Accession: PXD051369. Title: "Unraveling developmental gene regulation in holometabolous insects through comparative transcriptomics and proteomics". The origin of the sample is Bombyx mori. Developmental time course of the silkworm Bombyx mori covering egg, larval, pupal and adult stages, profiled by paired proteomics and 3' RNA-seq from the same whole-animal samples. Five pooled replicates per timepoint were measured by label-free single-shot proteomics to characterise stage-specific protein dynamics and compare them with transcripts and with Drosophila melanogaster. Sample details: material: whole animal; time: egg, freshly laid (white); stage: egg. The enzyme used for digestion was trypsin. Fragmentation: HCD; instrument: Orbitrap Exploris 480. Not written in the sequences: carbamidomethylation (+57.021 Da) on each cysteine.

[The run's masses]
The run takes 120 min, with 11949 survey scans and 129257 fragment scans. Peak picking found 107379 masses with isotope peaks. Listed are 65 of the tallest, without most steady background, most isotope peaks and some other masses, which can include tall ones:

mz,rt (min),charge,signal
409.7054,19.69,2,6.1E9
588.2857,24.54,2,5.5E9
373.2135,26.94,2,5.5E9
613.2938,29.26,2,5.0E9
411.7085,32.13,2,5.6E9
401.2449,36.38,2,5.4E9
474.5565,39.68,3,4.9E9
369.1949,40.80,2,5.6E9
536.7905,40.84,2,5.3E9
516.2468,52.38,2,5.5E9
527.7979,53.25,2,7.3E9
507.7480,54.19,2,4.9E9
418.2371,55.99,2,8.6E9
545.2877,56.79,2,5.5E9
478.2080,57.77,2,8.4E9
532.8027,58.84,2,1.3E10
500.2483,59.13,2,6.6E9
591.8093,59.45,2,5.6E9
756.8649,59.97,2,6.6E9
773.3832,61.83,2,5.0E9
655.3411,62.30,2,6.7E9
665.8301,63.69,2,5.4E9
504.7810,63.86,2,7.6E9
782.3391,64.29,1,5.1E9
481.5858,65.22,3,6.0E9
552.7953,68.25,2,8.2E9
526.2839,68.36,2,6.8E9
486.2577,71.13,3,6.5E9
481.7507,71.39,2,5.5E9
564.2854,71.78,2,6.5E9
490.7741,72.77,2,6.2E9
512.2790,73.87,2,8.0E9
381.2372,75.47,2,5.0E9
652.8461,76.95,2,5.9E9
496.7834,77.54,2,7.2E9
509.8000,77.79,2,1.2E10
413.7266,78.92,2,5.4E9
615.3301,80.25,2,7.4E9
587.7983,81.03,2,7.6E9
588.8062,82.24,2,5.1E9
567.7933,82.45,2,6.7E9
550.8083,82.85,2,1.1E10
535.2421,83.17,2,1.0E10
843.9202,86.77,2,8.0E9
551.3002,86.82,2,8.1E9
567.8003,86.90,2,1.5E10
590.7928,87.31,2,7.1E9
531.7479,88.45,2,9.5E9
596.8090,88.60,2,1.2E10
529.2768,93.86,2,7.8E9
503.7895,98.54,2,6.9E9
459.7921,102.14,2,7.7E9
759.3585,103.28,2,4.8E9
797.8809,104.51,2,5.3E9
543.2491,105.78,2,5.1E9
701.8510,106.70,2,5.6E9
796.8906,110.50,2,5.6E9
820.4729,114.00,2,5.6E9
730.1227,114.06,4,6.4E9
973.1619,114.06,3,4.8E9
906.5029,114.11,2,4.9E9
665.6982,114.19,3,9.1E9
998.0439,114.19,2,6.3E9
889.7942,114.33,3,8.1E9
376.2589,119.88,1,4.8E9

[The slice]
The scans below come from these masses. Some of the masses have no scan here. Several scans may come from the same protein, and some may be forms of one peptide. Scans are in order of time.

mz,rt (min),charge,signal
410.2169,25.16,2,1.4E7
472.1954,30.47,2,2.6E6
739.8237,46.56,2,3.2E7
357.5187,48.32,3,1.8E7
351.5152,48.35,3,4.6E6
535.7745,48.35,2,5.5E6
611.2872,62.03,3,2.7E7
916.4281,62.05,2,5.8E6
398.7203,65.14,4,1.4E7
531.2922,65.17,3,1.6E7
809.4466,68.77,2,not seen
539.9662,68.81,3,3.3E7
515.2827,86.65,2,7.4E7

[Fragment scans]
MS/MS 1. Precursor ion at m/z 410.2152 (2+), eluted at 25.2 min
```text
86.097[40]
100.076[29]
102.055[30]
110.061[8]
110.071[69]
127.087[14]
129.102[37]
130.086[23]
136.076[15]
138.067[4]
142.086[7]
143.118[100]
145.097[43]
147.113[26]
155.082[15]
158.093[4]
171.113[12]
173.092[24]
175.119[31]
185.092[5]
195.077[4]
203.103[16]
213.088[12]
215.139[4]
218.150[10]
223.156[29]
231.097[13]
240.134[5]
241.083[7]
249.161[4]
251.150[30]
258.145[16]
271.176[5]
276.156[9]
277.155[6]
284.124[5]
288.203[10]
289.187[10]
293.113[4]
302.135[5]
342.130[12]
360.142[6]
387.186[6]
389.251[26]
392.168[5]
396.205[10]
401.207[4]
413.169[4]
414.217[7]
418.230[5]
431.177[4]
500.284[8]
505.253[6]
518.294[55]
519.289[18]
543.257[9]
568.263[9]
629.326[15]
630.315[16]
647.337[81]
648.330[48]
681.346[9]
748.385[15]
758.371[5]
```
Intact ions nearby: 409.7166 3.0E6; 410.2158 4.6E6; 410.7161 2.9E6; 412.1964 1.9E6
Peak assignments:
  175.12 y1 +R
  288.20 y2 +L
  389.25 y3 +T
  518.29 y4 +E
  647.34 y5 +E
  748.39 y6 +T
  173.09 b2 +AT
  302.14 b3 +E
  431.18 b4 +E
  158.09 y1-NH3
  271.18 y2-NH3
  500.28 y4-H2O
  629.33 y5-H2O
  630.32 y5-NH3
  155.08 b2-H2O
  284.12 b3-H2O
  413.17 b4-H2O
  145.10 a2
  401.21 parent-H2O^2+
  342.13 internal-TEE-H2O
  360.14 internal-TEE
  86.10 imm(L/I)
  102.06 imm(E)
Likeliest peptide: ATEETLR
P(correct): 99%

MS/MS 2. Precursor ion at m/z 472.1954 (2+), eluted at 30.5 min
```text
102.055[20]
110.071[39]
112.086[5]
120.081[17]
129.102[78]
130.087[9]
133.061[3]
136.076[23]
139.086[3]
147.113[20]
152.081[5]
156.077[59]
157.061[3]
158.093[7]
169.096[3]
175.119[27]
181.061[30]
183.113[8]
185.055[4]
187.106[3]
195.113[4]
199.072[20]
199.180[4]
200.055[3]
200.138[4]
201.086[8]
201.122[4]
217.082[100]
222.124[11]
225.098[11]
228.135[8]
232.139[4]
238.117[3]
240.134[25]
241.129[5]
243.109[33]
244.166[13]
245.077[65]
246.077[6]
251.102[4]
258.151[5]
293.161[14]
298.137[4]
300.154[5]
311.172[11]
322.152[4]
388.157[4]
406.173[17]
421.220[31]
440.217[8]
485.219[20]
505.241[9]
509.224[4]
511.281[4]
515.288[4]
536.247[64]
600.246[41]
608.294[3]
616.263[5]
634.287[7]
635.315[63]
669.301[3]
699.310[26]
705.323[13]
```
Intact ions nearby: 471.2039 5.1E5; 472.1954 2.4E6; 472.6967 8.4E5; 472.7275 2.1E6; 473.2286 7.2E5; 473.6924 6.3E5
Peak assignments:
  175.12 y1 +R
  322.15 y2 +M(ox)
  485.22 y3 +Y
  600.25 y4 +D
  699.31 y5 +V
  245.08 b2 +DE
  158.09 y1-NH3
  421.22 y3-CH4SO
  536.25 y4-CH4SO
  635.32 y5-CH4SO
  406.17 y6-NH3^2+
  217.08 a2
  102.06 imm(E)
  112.09 imm(R-NH3)
  136.08 imm(Y)
Likeliest peptide: DEVDYM(ox)R
P(correct): 99%

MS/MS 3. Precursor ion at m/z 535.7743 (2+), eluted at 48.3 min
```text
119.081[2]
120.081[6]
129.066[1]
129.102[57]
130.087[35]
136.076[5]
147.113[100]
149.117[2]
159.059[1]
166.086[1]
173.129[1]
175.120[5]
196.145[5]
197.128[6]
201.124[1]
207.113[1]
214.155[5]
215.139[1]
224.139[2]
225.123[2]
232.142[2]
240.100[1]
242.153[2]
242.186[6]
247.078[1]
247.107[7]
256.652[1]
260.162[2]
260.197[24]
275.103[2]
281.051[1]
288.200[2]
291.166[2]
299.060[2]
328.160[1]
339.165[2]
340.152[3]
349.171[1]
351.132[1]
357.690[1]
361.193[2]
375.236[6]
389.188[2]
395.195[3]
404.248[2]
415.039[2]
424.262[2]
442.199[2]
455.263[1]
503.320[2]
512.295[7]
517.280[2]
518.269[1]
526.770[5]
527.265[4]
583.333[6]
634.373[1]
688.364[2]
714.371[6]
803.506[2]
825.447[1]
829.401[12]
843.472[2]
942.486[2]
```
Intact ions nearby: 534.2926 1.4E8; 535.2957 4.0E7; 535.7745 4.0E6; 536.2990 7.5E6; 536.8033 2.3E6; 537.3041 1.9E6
Peak assignments:
  175.12 y1 +R
  288.20 y2 +L
  375.24 y3 +S
  512.30 y4 +H
  256.65 y4^2+
  583.33 y5 +A
  714.37 y6 +M
  357.69 y6^2+
  829.40 y7 +D
  942.49 y8 +L
  242.15 b2 +QL
  224.14 b2-H2O
  225.12 b2-NH3
  339.17 b3-H2O
  340.15 b3-NH3
  214.16 a2
  526.77 parent-H2O^2+
  527.27 parent-NH3^2+
Likeliest peptide: QLDMAHSLR
P(correct): 99%

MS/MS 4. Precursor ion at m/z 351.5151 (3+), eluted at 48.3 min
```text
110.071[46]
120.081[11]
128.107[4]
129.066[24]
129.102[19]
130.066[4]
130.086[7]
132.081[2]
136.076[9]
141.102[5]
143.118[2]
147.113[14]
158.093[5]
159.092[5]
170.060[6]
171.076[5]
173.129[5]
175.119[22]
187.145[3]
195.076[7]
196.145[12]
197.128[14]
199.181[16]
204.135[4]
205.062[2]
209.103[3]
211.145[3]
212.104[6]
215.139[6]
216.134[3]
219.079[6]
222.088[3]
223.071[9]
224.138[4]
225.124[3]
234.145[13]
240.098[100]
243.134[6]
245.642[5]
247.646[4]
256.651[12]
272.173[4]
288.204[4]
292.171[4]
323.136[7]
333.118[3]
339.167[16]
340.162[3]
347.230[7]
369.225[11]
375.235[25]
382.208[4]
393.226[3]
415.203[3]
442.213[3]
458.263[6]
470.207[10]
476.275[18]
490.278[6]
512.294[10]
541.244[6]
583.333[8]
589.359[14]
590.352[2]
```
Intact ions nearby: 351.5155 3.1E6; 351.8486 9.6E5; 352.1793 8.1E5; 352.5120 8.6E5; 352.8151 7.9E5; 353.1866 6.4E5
Against scan 3, the neutral mass is about 18.01 Da lighter. Recurring here: scan 3's y1, y2, y3, y4, y4^2+ and y5.
Peak assignments:
  175.12 y1 +R
  288.20 y2 +L
  375.24 y3 +S
  512.29 y4 +H
  256.65 y4^2+
  583.33 y5 +A
  292.17 y5^2+
  339.17 b3 +QLD(-h2o)
  470.21 b4 +M
  541.24 b5 +A
  158.09 y1-NH3
  247.65 y4-H2O^2+
  224.14 b2-H2O
  225.12 b2-NH3
  442.21 a4
  110.07 imm(H)
Likeliest peptide: QLD(-h2o)MAHSLR
P(correct): 85%

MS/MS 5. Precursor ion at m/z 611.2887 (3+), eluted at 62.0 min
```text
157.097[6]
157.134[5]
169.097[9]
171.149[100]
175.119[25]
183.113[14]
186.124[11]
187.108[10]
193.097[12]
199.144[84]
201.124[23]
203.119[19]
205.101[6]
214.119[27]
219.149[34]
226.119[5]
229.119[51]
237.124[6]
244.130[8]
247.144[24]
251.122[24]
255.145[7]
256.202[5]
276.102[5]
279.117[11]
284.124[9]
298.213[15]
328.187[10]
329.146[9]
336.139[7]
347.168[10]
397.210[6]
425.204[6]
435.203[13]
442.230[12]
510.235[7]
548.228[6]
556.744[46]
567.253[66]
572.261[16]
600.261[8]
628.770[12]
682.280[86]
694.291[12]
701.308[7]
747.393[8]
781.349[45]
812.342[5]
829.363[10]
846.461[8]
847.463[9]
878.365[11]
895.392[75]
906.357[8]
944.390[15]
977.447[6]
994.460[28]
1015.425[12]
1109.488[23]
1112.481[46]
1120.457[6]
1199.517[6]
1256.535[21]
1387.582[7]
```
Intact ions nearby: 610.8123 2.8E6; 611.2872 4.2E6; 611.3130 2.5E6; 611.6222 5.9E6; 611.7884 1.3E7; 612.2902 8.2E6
Peak assignments:
  435.20 y3 +CQK
  572.26 y4 +H
  701.31 y5 +E
  829.36 y6 +Q
  944.39 y7 +D
  1015.43 y8 +A
  1112.48 y9 +P
  556.74 y9^2+
  1199.52 y10 +S
  600.26 y10^2+
  1256.54 y11 +G
  628.77 y11^2+
  1387.58 y12 +M
  694.29 y12^2+
  199.14 b2 +VV
  298.21 b3 +V
  812.34 y6-NH3
  548.23 y9-NH3^2+
  171.15 a2
  276.10 internal-MGS
  284.12 internal-PAD
  336.14 internal-FMG
Likeliest peptide: VVVFMGSPADQEHCQK
P(correct): 99%
Apparently also in the isolation window: LDVNVDGYGDR [z=2] - y1 175.12, b2 229.12, b3 328.19, y3 347.17, b4 442.23, y4 510.24, y5 567.25, y6 682.28, y7 781.35, y8 895.39, y9 994.46, y10 1109.49

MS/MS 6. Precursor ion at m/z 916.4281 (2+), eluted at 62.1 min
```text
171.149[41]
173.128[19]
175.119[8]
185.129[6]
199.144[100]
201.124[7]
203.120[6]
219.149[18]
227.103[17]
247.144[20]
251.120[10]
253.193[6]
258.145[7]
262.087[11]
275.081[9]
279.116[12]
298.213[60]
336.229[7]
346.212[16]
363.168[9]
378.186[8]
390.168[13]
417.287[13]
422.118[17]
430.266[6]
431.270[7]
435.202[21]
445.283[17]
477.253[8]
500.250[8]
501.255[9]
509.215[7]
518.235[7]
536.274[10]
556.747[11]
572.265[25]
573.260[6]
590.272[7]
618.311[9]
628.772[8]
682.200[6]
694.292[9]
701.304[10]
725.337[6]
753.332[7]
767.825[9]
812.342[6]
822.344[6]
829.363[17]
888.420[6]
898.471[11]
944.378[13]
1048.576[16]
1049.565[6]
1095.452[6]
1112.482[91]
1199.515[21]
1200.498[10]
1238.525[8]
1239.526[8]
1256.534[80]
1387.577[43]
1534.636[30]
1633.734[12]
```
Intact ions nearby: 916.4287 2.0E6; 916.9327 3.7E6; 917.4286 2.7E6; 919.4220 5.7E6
The same neutral mass as scan 5, in a different charge state and at about the same time. Shared peaks include that scan's y6, y9, y9^2+, y10, y11, y11^2+, y12 and y12^2+.
Peak assignments:
  435.20 y3 +CQK
  572.27 y4 +H
  701.30 y5 +E
  829.36 y6 +Q
  1112.48 y9 +PAD
  556.75 y9^2+
  1199.52 y10 +S
  1256.53 y11 +G
  628.77 y11^2+
  1387.58 y12 +M
  694.29 y12^2+
  1534.64 y13 +F
  767.83 y13^2+
  199.14 b2 +VV
  298.21 b3 +V
  445.28 b4 +F
  258.15 y2-NH3
  812.34 y6-NH3
  1095.45 y9-NH3
  1238.53 y11-H2O
  171.15 a2
  417.29 a4
  219.15 internal-VF-CO
  247.14 internal-VF
  251.12 internal-FM-CO
  279.12 internal-FM
  346.21 internal-VVF
  378.19 internal-VFM
  477.25 internal-VVFM
  1239.53 y11-H2O isotope
Likeliest peptide: VVVFMGSPADQEHCQK
P(correct): 99%

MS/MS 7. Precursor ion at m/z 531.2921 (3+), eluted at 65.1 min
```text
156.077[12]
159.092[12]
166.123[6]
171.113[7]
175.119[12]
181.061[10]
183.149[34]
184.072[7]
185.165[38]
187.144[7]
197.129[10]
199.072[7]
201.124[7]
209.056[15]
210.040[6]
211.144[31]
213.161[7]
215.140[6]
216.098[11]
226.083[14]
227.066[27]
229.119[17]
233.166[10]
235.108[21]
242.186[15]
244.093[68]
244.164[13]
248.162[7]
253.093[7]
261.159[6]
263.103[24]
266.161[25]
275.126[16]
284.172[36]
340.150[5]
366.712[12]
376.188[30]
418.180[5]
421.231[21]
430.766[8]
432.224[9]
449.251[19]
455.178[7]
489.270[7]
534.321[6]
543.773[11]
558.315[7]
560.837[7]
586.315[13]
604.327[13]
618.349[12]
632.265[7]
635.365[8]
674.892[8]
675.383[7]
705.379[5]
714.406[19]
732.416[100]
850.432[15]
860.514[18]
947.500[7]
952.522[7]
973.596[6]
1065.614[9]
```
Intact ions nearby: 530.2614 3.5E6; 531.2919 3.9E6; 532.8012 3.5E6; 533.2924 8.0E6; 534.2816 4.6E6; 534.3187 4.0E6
Peak assignments:
  284.17 y2 +HK
  421.23 y3 +H
  534.32 y4 +I
  635.37 y5 +T
  732.42 y6 +P
  366.71 y6^2+
  860.51 y7 +K
  973.60 y8 +L
  560.84 y9^2+ +F
  618.35 y10^2+ +D
  674.89 y11^2+ +L
  244.09 b2 +DQ
  266.16 y2-H2O
  714.41 y6-H2O
  226.08 b2-H2O
  227.07 b2-NH3
  340.15 b3-NH3
  455.18 b4-NH3
  216.10 a2
  187.14 internal-TI-CO
  197.13 internal-TI-H2O
  201.12 internal-LD-CO
  215.14 internal-TI
  229.12 internal-LD
  233.17 internal-FL-CO
  235.11 internal-DF-CO
  242.19 internal-LK
  261.16 internal-FL
  263.10 internal-DF
  275.13 internal-HH
  376.19 internal-LDF
  449.25 internal-PTIH
  489.27 internal-LDFL
  586.32 internal-PTIHH
Likeliest peptide: DQLDFLKPTIHHK
P(correct): 99%

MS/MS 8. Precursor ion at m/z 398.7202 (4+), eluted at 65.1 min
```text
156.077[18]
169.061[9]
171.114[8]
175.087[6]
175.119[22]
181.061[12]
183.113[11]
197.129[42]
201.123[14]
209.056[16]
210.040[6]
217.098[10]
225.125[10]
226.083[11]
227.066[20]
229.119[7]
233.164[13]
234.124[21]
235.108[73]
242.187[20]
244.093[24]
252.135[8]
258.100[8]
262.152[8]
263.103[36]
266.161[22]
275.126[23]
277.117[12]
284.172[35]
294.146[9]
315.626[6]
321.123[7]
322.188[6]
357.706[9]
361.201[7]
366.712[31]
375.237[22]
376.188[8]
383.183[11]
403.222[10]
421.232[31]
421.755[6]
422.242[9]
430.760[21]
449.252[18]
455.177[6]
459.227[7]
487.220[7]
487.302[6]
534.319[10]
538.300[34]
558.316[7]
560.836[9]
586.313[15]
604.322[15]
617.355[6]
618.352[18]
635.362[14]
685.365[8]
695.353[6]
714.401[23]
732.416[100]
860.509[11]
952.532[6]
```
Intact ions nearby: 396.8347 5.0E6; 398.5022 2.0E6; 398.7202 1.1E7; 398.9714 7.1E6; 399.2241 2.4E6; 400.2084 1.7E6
Same neutral mass as scan 7, in a different charge state and at about the same time. The peaks in common include that scan's y3, y4, y5, y6, y6^2+, y7, y9^2+ and y10^2+.
Peak assignments:
  284.17 y2 +HK
  421.23 y3 +H
  534.32 y4 +I
  635.36 y5 +T
  732.42 y6 +P
  366.71 y6^2+
  860.51 y7 +K
  430.76 y7^2+
  487.30 y8^2+ +L
  560.84 y9^2+ +F
  618.35 y10^2+ +D
  244.09 b2 +DQ
  266.16 y2-H2O
  403.22 y3-H2O
  617.36 y5-H2O
  714.40 y6-H2O
  357.71 y6-H2O^2+
  421.76 y7-H2O^2+
  422.24 y7-NH3^2+
  226.08 b2-H2O
  227.07 b2-NH3
  455.18 b4-NH3
  376.19 internal-LDF
  449.25 internal-PTIH
  586.31 internal-PTIHH
Likeliest peptide: DQLDFLKPTIHHK
P(correct): 99%

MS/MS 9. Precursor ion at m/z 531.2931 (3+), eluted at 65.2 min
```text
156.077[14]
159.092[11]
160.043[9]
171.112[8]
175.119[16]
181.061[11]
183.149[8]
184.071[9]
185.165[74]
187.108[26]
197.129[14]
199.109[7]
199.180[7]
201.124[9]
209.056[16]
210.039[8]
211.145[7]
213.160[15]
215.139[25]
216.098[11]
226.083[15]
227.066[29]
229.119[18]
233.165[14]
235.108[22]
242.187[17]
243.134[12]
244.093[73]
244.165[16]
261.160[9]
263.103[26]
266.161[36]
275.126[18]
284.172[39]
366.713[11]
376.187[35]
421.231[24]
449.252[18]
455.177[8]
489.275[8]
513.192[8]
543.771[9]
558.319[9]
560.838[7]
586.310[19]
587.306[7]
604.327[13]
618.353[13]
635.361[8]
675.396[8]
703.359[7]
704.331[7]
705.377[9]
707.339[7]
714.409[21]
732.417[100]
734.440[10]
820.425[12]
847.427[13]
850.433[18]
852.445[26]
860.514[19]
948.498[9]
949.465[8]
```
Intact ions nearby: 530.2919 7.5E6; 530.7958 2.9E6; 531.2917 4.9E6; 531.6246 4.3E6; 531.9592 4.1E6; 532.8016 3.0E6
Same precursor as scan 7 and at about the same time. Recurring here: scan 7's y2, y3, y5, y6, y6^2+, y7, y9^2+ and y10^2+.
Peak assignments:
  284.17 y2 +HK
  421.23 y3 +H
  635.36 y5 +TI
  732.42 y6 +P
  366.71 y6^2+
  860.51 y7 +K
  560.84 y9^2+ +FL
  618.35 y10^2+ +D
  244.09 b2 +DQ
  266.16 y2-H2O
  714.41 y6-H2O
  226.08 b2-H2O
  227.07 b2-NH3
  455.18 b4-NH3
  216.10 a2
  376.19 internal-LDF
  449.25 internal-PTIH
  489.28 internal-LDFL
  586.31 internal-PTIHH
Likeliest peptide: DQLDFLKPTIHHK
P(correct): 99%

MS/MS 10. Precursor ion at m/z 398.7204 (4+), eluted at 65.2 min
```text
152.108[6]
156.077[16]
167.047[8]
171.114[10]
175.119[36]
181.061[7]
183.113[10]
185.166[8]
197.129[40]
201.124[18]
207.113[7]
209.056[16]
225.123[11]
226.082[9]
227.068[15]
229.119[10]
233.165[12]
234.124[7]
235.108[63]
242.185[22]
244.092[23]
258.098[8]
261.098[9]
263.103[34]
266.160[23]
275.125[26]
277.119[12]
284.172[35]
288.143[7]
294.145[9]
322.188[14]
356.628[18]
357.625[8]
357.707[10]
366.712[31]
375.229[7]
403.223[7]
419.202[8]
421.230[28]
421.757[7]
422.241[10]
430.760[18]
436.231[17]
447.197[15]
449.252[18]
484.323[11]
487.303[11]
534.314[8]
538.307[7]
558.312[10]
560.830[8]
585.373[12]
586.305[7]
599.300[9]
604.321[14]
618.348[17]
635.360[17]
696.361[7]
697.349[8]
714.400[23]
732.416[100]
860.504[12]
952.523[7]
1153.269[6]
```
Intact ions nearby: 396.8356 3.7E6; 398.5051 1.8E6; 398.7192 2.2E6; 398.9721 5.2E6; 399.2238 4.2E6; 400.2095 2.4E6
The same precursor as scan 8 and at about the same time. Shared peaks include scan 8's y5, y6, y6^2+, y7, y7^2+, y8^2+, y9^2+ and y10^2+.
Peak assignments:
  284.17 y2 +HK
  421.23 y3 +H
  534.31 y4 +I
  635.36 y5 +T
  732.42 y6 +P
  366.71 y6^2+
  860.50 y7 +K
  430.76 y7^2+
  487.30 y8^2+ +L
  560.83 y9^2+ +F
  618.35 y10^2+ +D
  244.09 b2 +DQ
  266.16 y2-H2O
  403.22 y3-H2O
  714.40 y6-H2O
  357.71 y6-H2O^2+
  421.76 y7-H2O^2+
  422.24 y7-NH3^2+
  226.08 b2-H2O
  227.07 b2-NH3
  449.25 internal-PTIH
  586.31 internal-PTIHH
Likeliest peptide: DQLDFLKPTIHHK
P(correct): 99%

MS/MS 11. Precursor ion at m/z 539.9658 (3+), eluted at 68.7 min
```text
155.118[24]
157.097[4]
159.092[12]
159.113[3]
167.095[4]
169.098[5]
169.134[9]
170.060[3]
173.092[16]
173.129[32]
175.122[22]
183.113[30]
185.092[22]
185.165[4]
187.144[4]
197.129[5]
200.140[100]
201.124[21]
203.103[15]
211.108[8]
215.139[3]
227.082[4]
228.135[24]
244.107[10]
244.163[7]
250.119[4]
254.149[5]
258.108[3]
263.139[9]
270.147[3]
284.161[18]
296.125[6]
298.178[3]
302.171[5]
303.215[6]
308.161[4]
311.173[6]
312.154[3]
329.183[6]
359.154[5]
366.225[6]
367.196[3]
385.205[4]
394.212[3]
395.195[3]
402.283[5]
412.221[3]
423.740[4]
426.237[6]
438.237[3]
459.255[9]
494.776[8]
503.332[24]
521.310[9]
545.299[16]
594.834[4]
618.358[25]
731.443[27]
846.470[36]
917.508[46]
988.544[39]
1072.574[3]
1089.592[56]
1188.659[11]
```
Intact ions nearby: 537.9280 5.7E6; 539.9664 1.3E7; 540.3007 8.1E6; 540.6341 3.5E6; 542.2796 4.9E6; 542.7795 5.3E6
Peak assignments:
  175.12 y1 +R
  303.22 y2 +K
  402.28 y3 +V
  503.33 y4 +T
  618.36 y5 +D
  731.44 y6 +L
  366.23 y6^2+
  846.47 y7 +D
  423.74 y7^2+
  917.51 y8 +A
  459.26 y8^2+
  988.54 y9 +A
  494.78 y9^2+
  1089.59 y10 +T
  545.30 y10^2+
  1188.66 y11 +V
  594.83 y11^2+
  228.14 b2 +NL
  329.18 b3 +T
  1072.57 y10-NH3
  211.11 b2-NH3
  311.17 b3-H2O
  312.15 b3-NH3
  412.22 b4-H2O
  200.14 a2
  173.09 internal-TA
  173.13 internal-TV-CO
  183.11 internal-TV-H2O
  185.09 internal-TT-H2O
  187.14 internal-LT-CO
  197.13 internal-LT-H2O
  201.12 internal-TV
  203.10 internal-TT
  215.14 internal-LT
  258.11 internal-AAD
  284.16 internal-TTV-H2O
  302.17 internal-TTV
  359.15 internal-TAAD
Likeliest peptide: NLTTVTAADLDTVKR
P(correct): 99%

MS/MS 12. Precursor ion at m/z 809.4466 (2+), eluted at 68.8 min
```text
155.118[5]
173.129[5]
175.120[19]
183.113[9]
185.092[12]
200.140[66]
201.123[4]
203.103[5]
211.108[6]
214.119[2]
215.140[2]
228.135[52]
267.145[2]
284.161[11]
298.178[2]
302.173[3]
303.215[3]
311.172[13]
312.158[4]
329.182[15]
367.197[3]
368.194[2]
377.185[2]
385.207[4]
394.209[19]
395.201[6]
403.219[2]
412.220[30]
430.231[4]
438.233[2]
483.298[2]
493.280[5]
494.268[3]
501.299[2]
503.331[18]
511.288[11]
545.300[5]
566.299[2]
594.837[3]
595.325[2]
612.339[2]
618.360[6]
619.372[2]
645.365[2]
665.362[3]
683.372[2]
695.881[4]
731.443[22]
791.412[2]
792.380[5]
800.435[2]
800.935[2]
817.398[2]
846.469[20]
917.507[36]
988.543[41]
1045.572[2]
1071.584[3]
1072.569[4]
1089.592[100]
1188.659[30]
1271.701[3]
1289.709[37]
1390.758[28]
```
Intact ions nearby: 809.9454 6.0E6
The same neutral mass as scan 11, in a different charge state and at about the same time. The peaks in common include scan 11's y6, y7, y8, y9, y10, y10^2+, y11 and y11^2+.
Peak assignments:
  175.12 y1 +R
  303.22 y2 +K
  503.33 y4 +TV
  618.36 y5 +D
  731.44 y6 +L
  846.47 y7 +D
  917.51 y8 +A
  988.54 y9 +A
  1089.59 y10 +T
  545.30 y10^2+
  1188.66 y11 +V
  594.84 y11^2+
  1289.71 y12 +T
  1390.76 y13 +T
  695.88 y13^2+
  228.14 b2 +NL
  329.18 b3 +T
  430.23 b4 +T
  1071.58 y10-H2O
  1072.57 y10-NH3
  1271.70 y12-H2O
  211.11 b2-NH3
  311.17 b3-H2O
  312.16 b3-NH3
  412.22 b4-H2O
  511.29 b5-H2O
  612.34 b6-H2O
  683.37 b7-H2O
  200.14 a2
  800.44 parent-H2O^2+
  800.94 parent-NH3^2+
  173.13 internal-TV-CO
  183.11 internal-TV-H2O
  185.09 internal-TT-H2O
  201.12 internal-TV
  203.10 internal-TT
  215.14 internal-LT
  284.16 internal-TTV-H2O
  302.17 internal-TTV
  403.22 internal-TTVT
Likeliest peptide: NLTTVTAADLDTVKR
P(correct): 99%

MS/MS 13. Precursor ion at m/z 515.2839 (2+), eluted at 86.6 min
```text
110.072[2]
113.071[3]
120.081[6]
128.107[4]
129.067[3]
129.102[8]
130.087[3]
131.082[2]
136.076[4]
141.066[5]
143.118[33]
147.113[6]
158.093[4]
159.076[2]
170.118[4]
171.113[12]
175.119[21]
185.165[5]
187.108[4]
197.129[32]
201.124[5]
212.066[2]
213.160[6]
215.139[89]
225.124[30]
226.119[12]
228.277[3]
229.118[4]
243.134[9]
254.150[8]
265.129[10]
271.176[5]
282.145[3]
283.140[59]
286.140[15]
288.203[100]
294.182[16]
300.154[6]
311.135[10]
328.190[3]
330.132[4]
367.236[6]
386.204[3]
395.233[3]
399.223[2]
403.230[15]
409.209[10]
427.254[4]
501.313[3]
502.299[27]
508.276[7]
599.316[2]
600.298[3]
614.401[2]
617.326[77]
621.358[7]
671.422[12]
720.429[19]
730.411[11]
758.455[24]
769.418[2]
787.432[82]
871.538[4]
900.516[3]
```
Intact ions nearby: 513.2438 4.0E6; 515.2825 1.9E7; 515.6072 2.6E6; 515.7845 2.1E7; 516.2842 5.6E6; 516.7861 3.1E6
Peak assignments:
  175.12 y1 +R
  288.20 y2 +L
  403.23 y3 +D
  502.30 y4 +V
  617.33 y5 +D
  730.41 y6 +L
  787.43 y7 +G
  900.52 y8 +L
  243.13 b2 +EL
  300.15 b3 +G
  158.09 y1-NH3
  271.18 y2-NH3
  386.20 y3-NH3
  599.32 y5-H2O
  600.30 y5-NH3
  769.42 y7-H2O
  225.12 b2-H2O
  282.15 b3-H2O
  395.23 b4-H2O
  215.14 a2
  143.12 internal-LG-CO
  171.11 internal-LG
  201.12 internal-LD-CO
  229.12 internal-LD
  286.14 internal-GLD
  328.19 internal-LDV
  330.13 internal-DVD
  399.22 internal-LGLD
Likeliest peptide: ELGLDVDLR
P(correct): 99%

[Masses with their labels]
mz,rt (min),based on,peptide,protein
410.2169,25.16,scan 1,ATEETLR,Phosphoribosylaminoimidazole carboxylase (Q1HQ66)
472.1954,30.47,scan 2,DEVDYM(ox)R,Phosphoribosylaminoimidazole carboxylase (Q1HQ66)
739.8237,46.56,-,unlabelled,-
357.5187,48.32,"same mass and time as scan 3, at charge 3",QLDMAHSLR,Phosphoribosylaminoimidazole carboxylase (Q1HQ66)
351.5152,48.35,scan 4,QLD(-h2o)MAHSLR,Phosphoribosylaminoimidazole carboxylase (Q1HQ66)
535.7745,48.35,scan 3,QLDMAHSLR,Phosphoribosylaminoimidazole carboxylase (Q1HQ66)
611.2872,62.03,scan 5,VVVFMGSPADQEHCQK,Phosphoribosylaminoimidazole carboxylase (Q1HQ66)
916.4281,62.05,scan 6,VVVFMGSPADQEHCQK,Phosphoribosylaminoimidazole carboxylase (Q1HQ66)
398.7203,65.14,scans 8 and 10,DQLDFLKPTIHHK,Phosphoribosylaminoimidazole carboxylase (Q1HQ66)
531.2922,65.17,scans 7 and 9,DQLDFLKPTIHHK,Phosphoribosylaminoimidazole carboxylase (Q1HQ66)
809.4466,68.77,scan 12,NLTTVTAADLDTVKR,Phosphoribosylaminoimidazole carboxylase (Q1HQ66)
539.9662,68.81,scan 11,NLTTVTAADLDTVKR,Phosphoribosylaminoimidazole carboxylase (Q1HQ66)
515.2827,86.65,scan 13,ELGLDVDLR,Phosphoribosylaminoimidazole carboxylase (Q1HQ66)

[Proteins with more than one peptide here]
- Scans 1, 2, 3, 4, 5, 6, 7, 8, 9, 10, 11, 12 and 13: 7 peptides of Phosphoribosylaminoimidazole carboxylase (732910, Q1HQ66). These scans cover residues 163-169, 235-249, 256-284, 291-299, 306-312 and 406-414 of its 425 residues.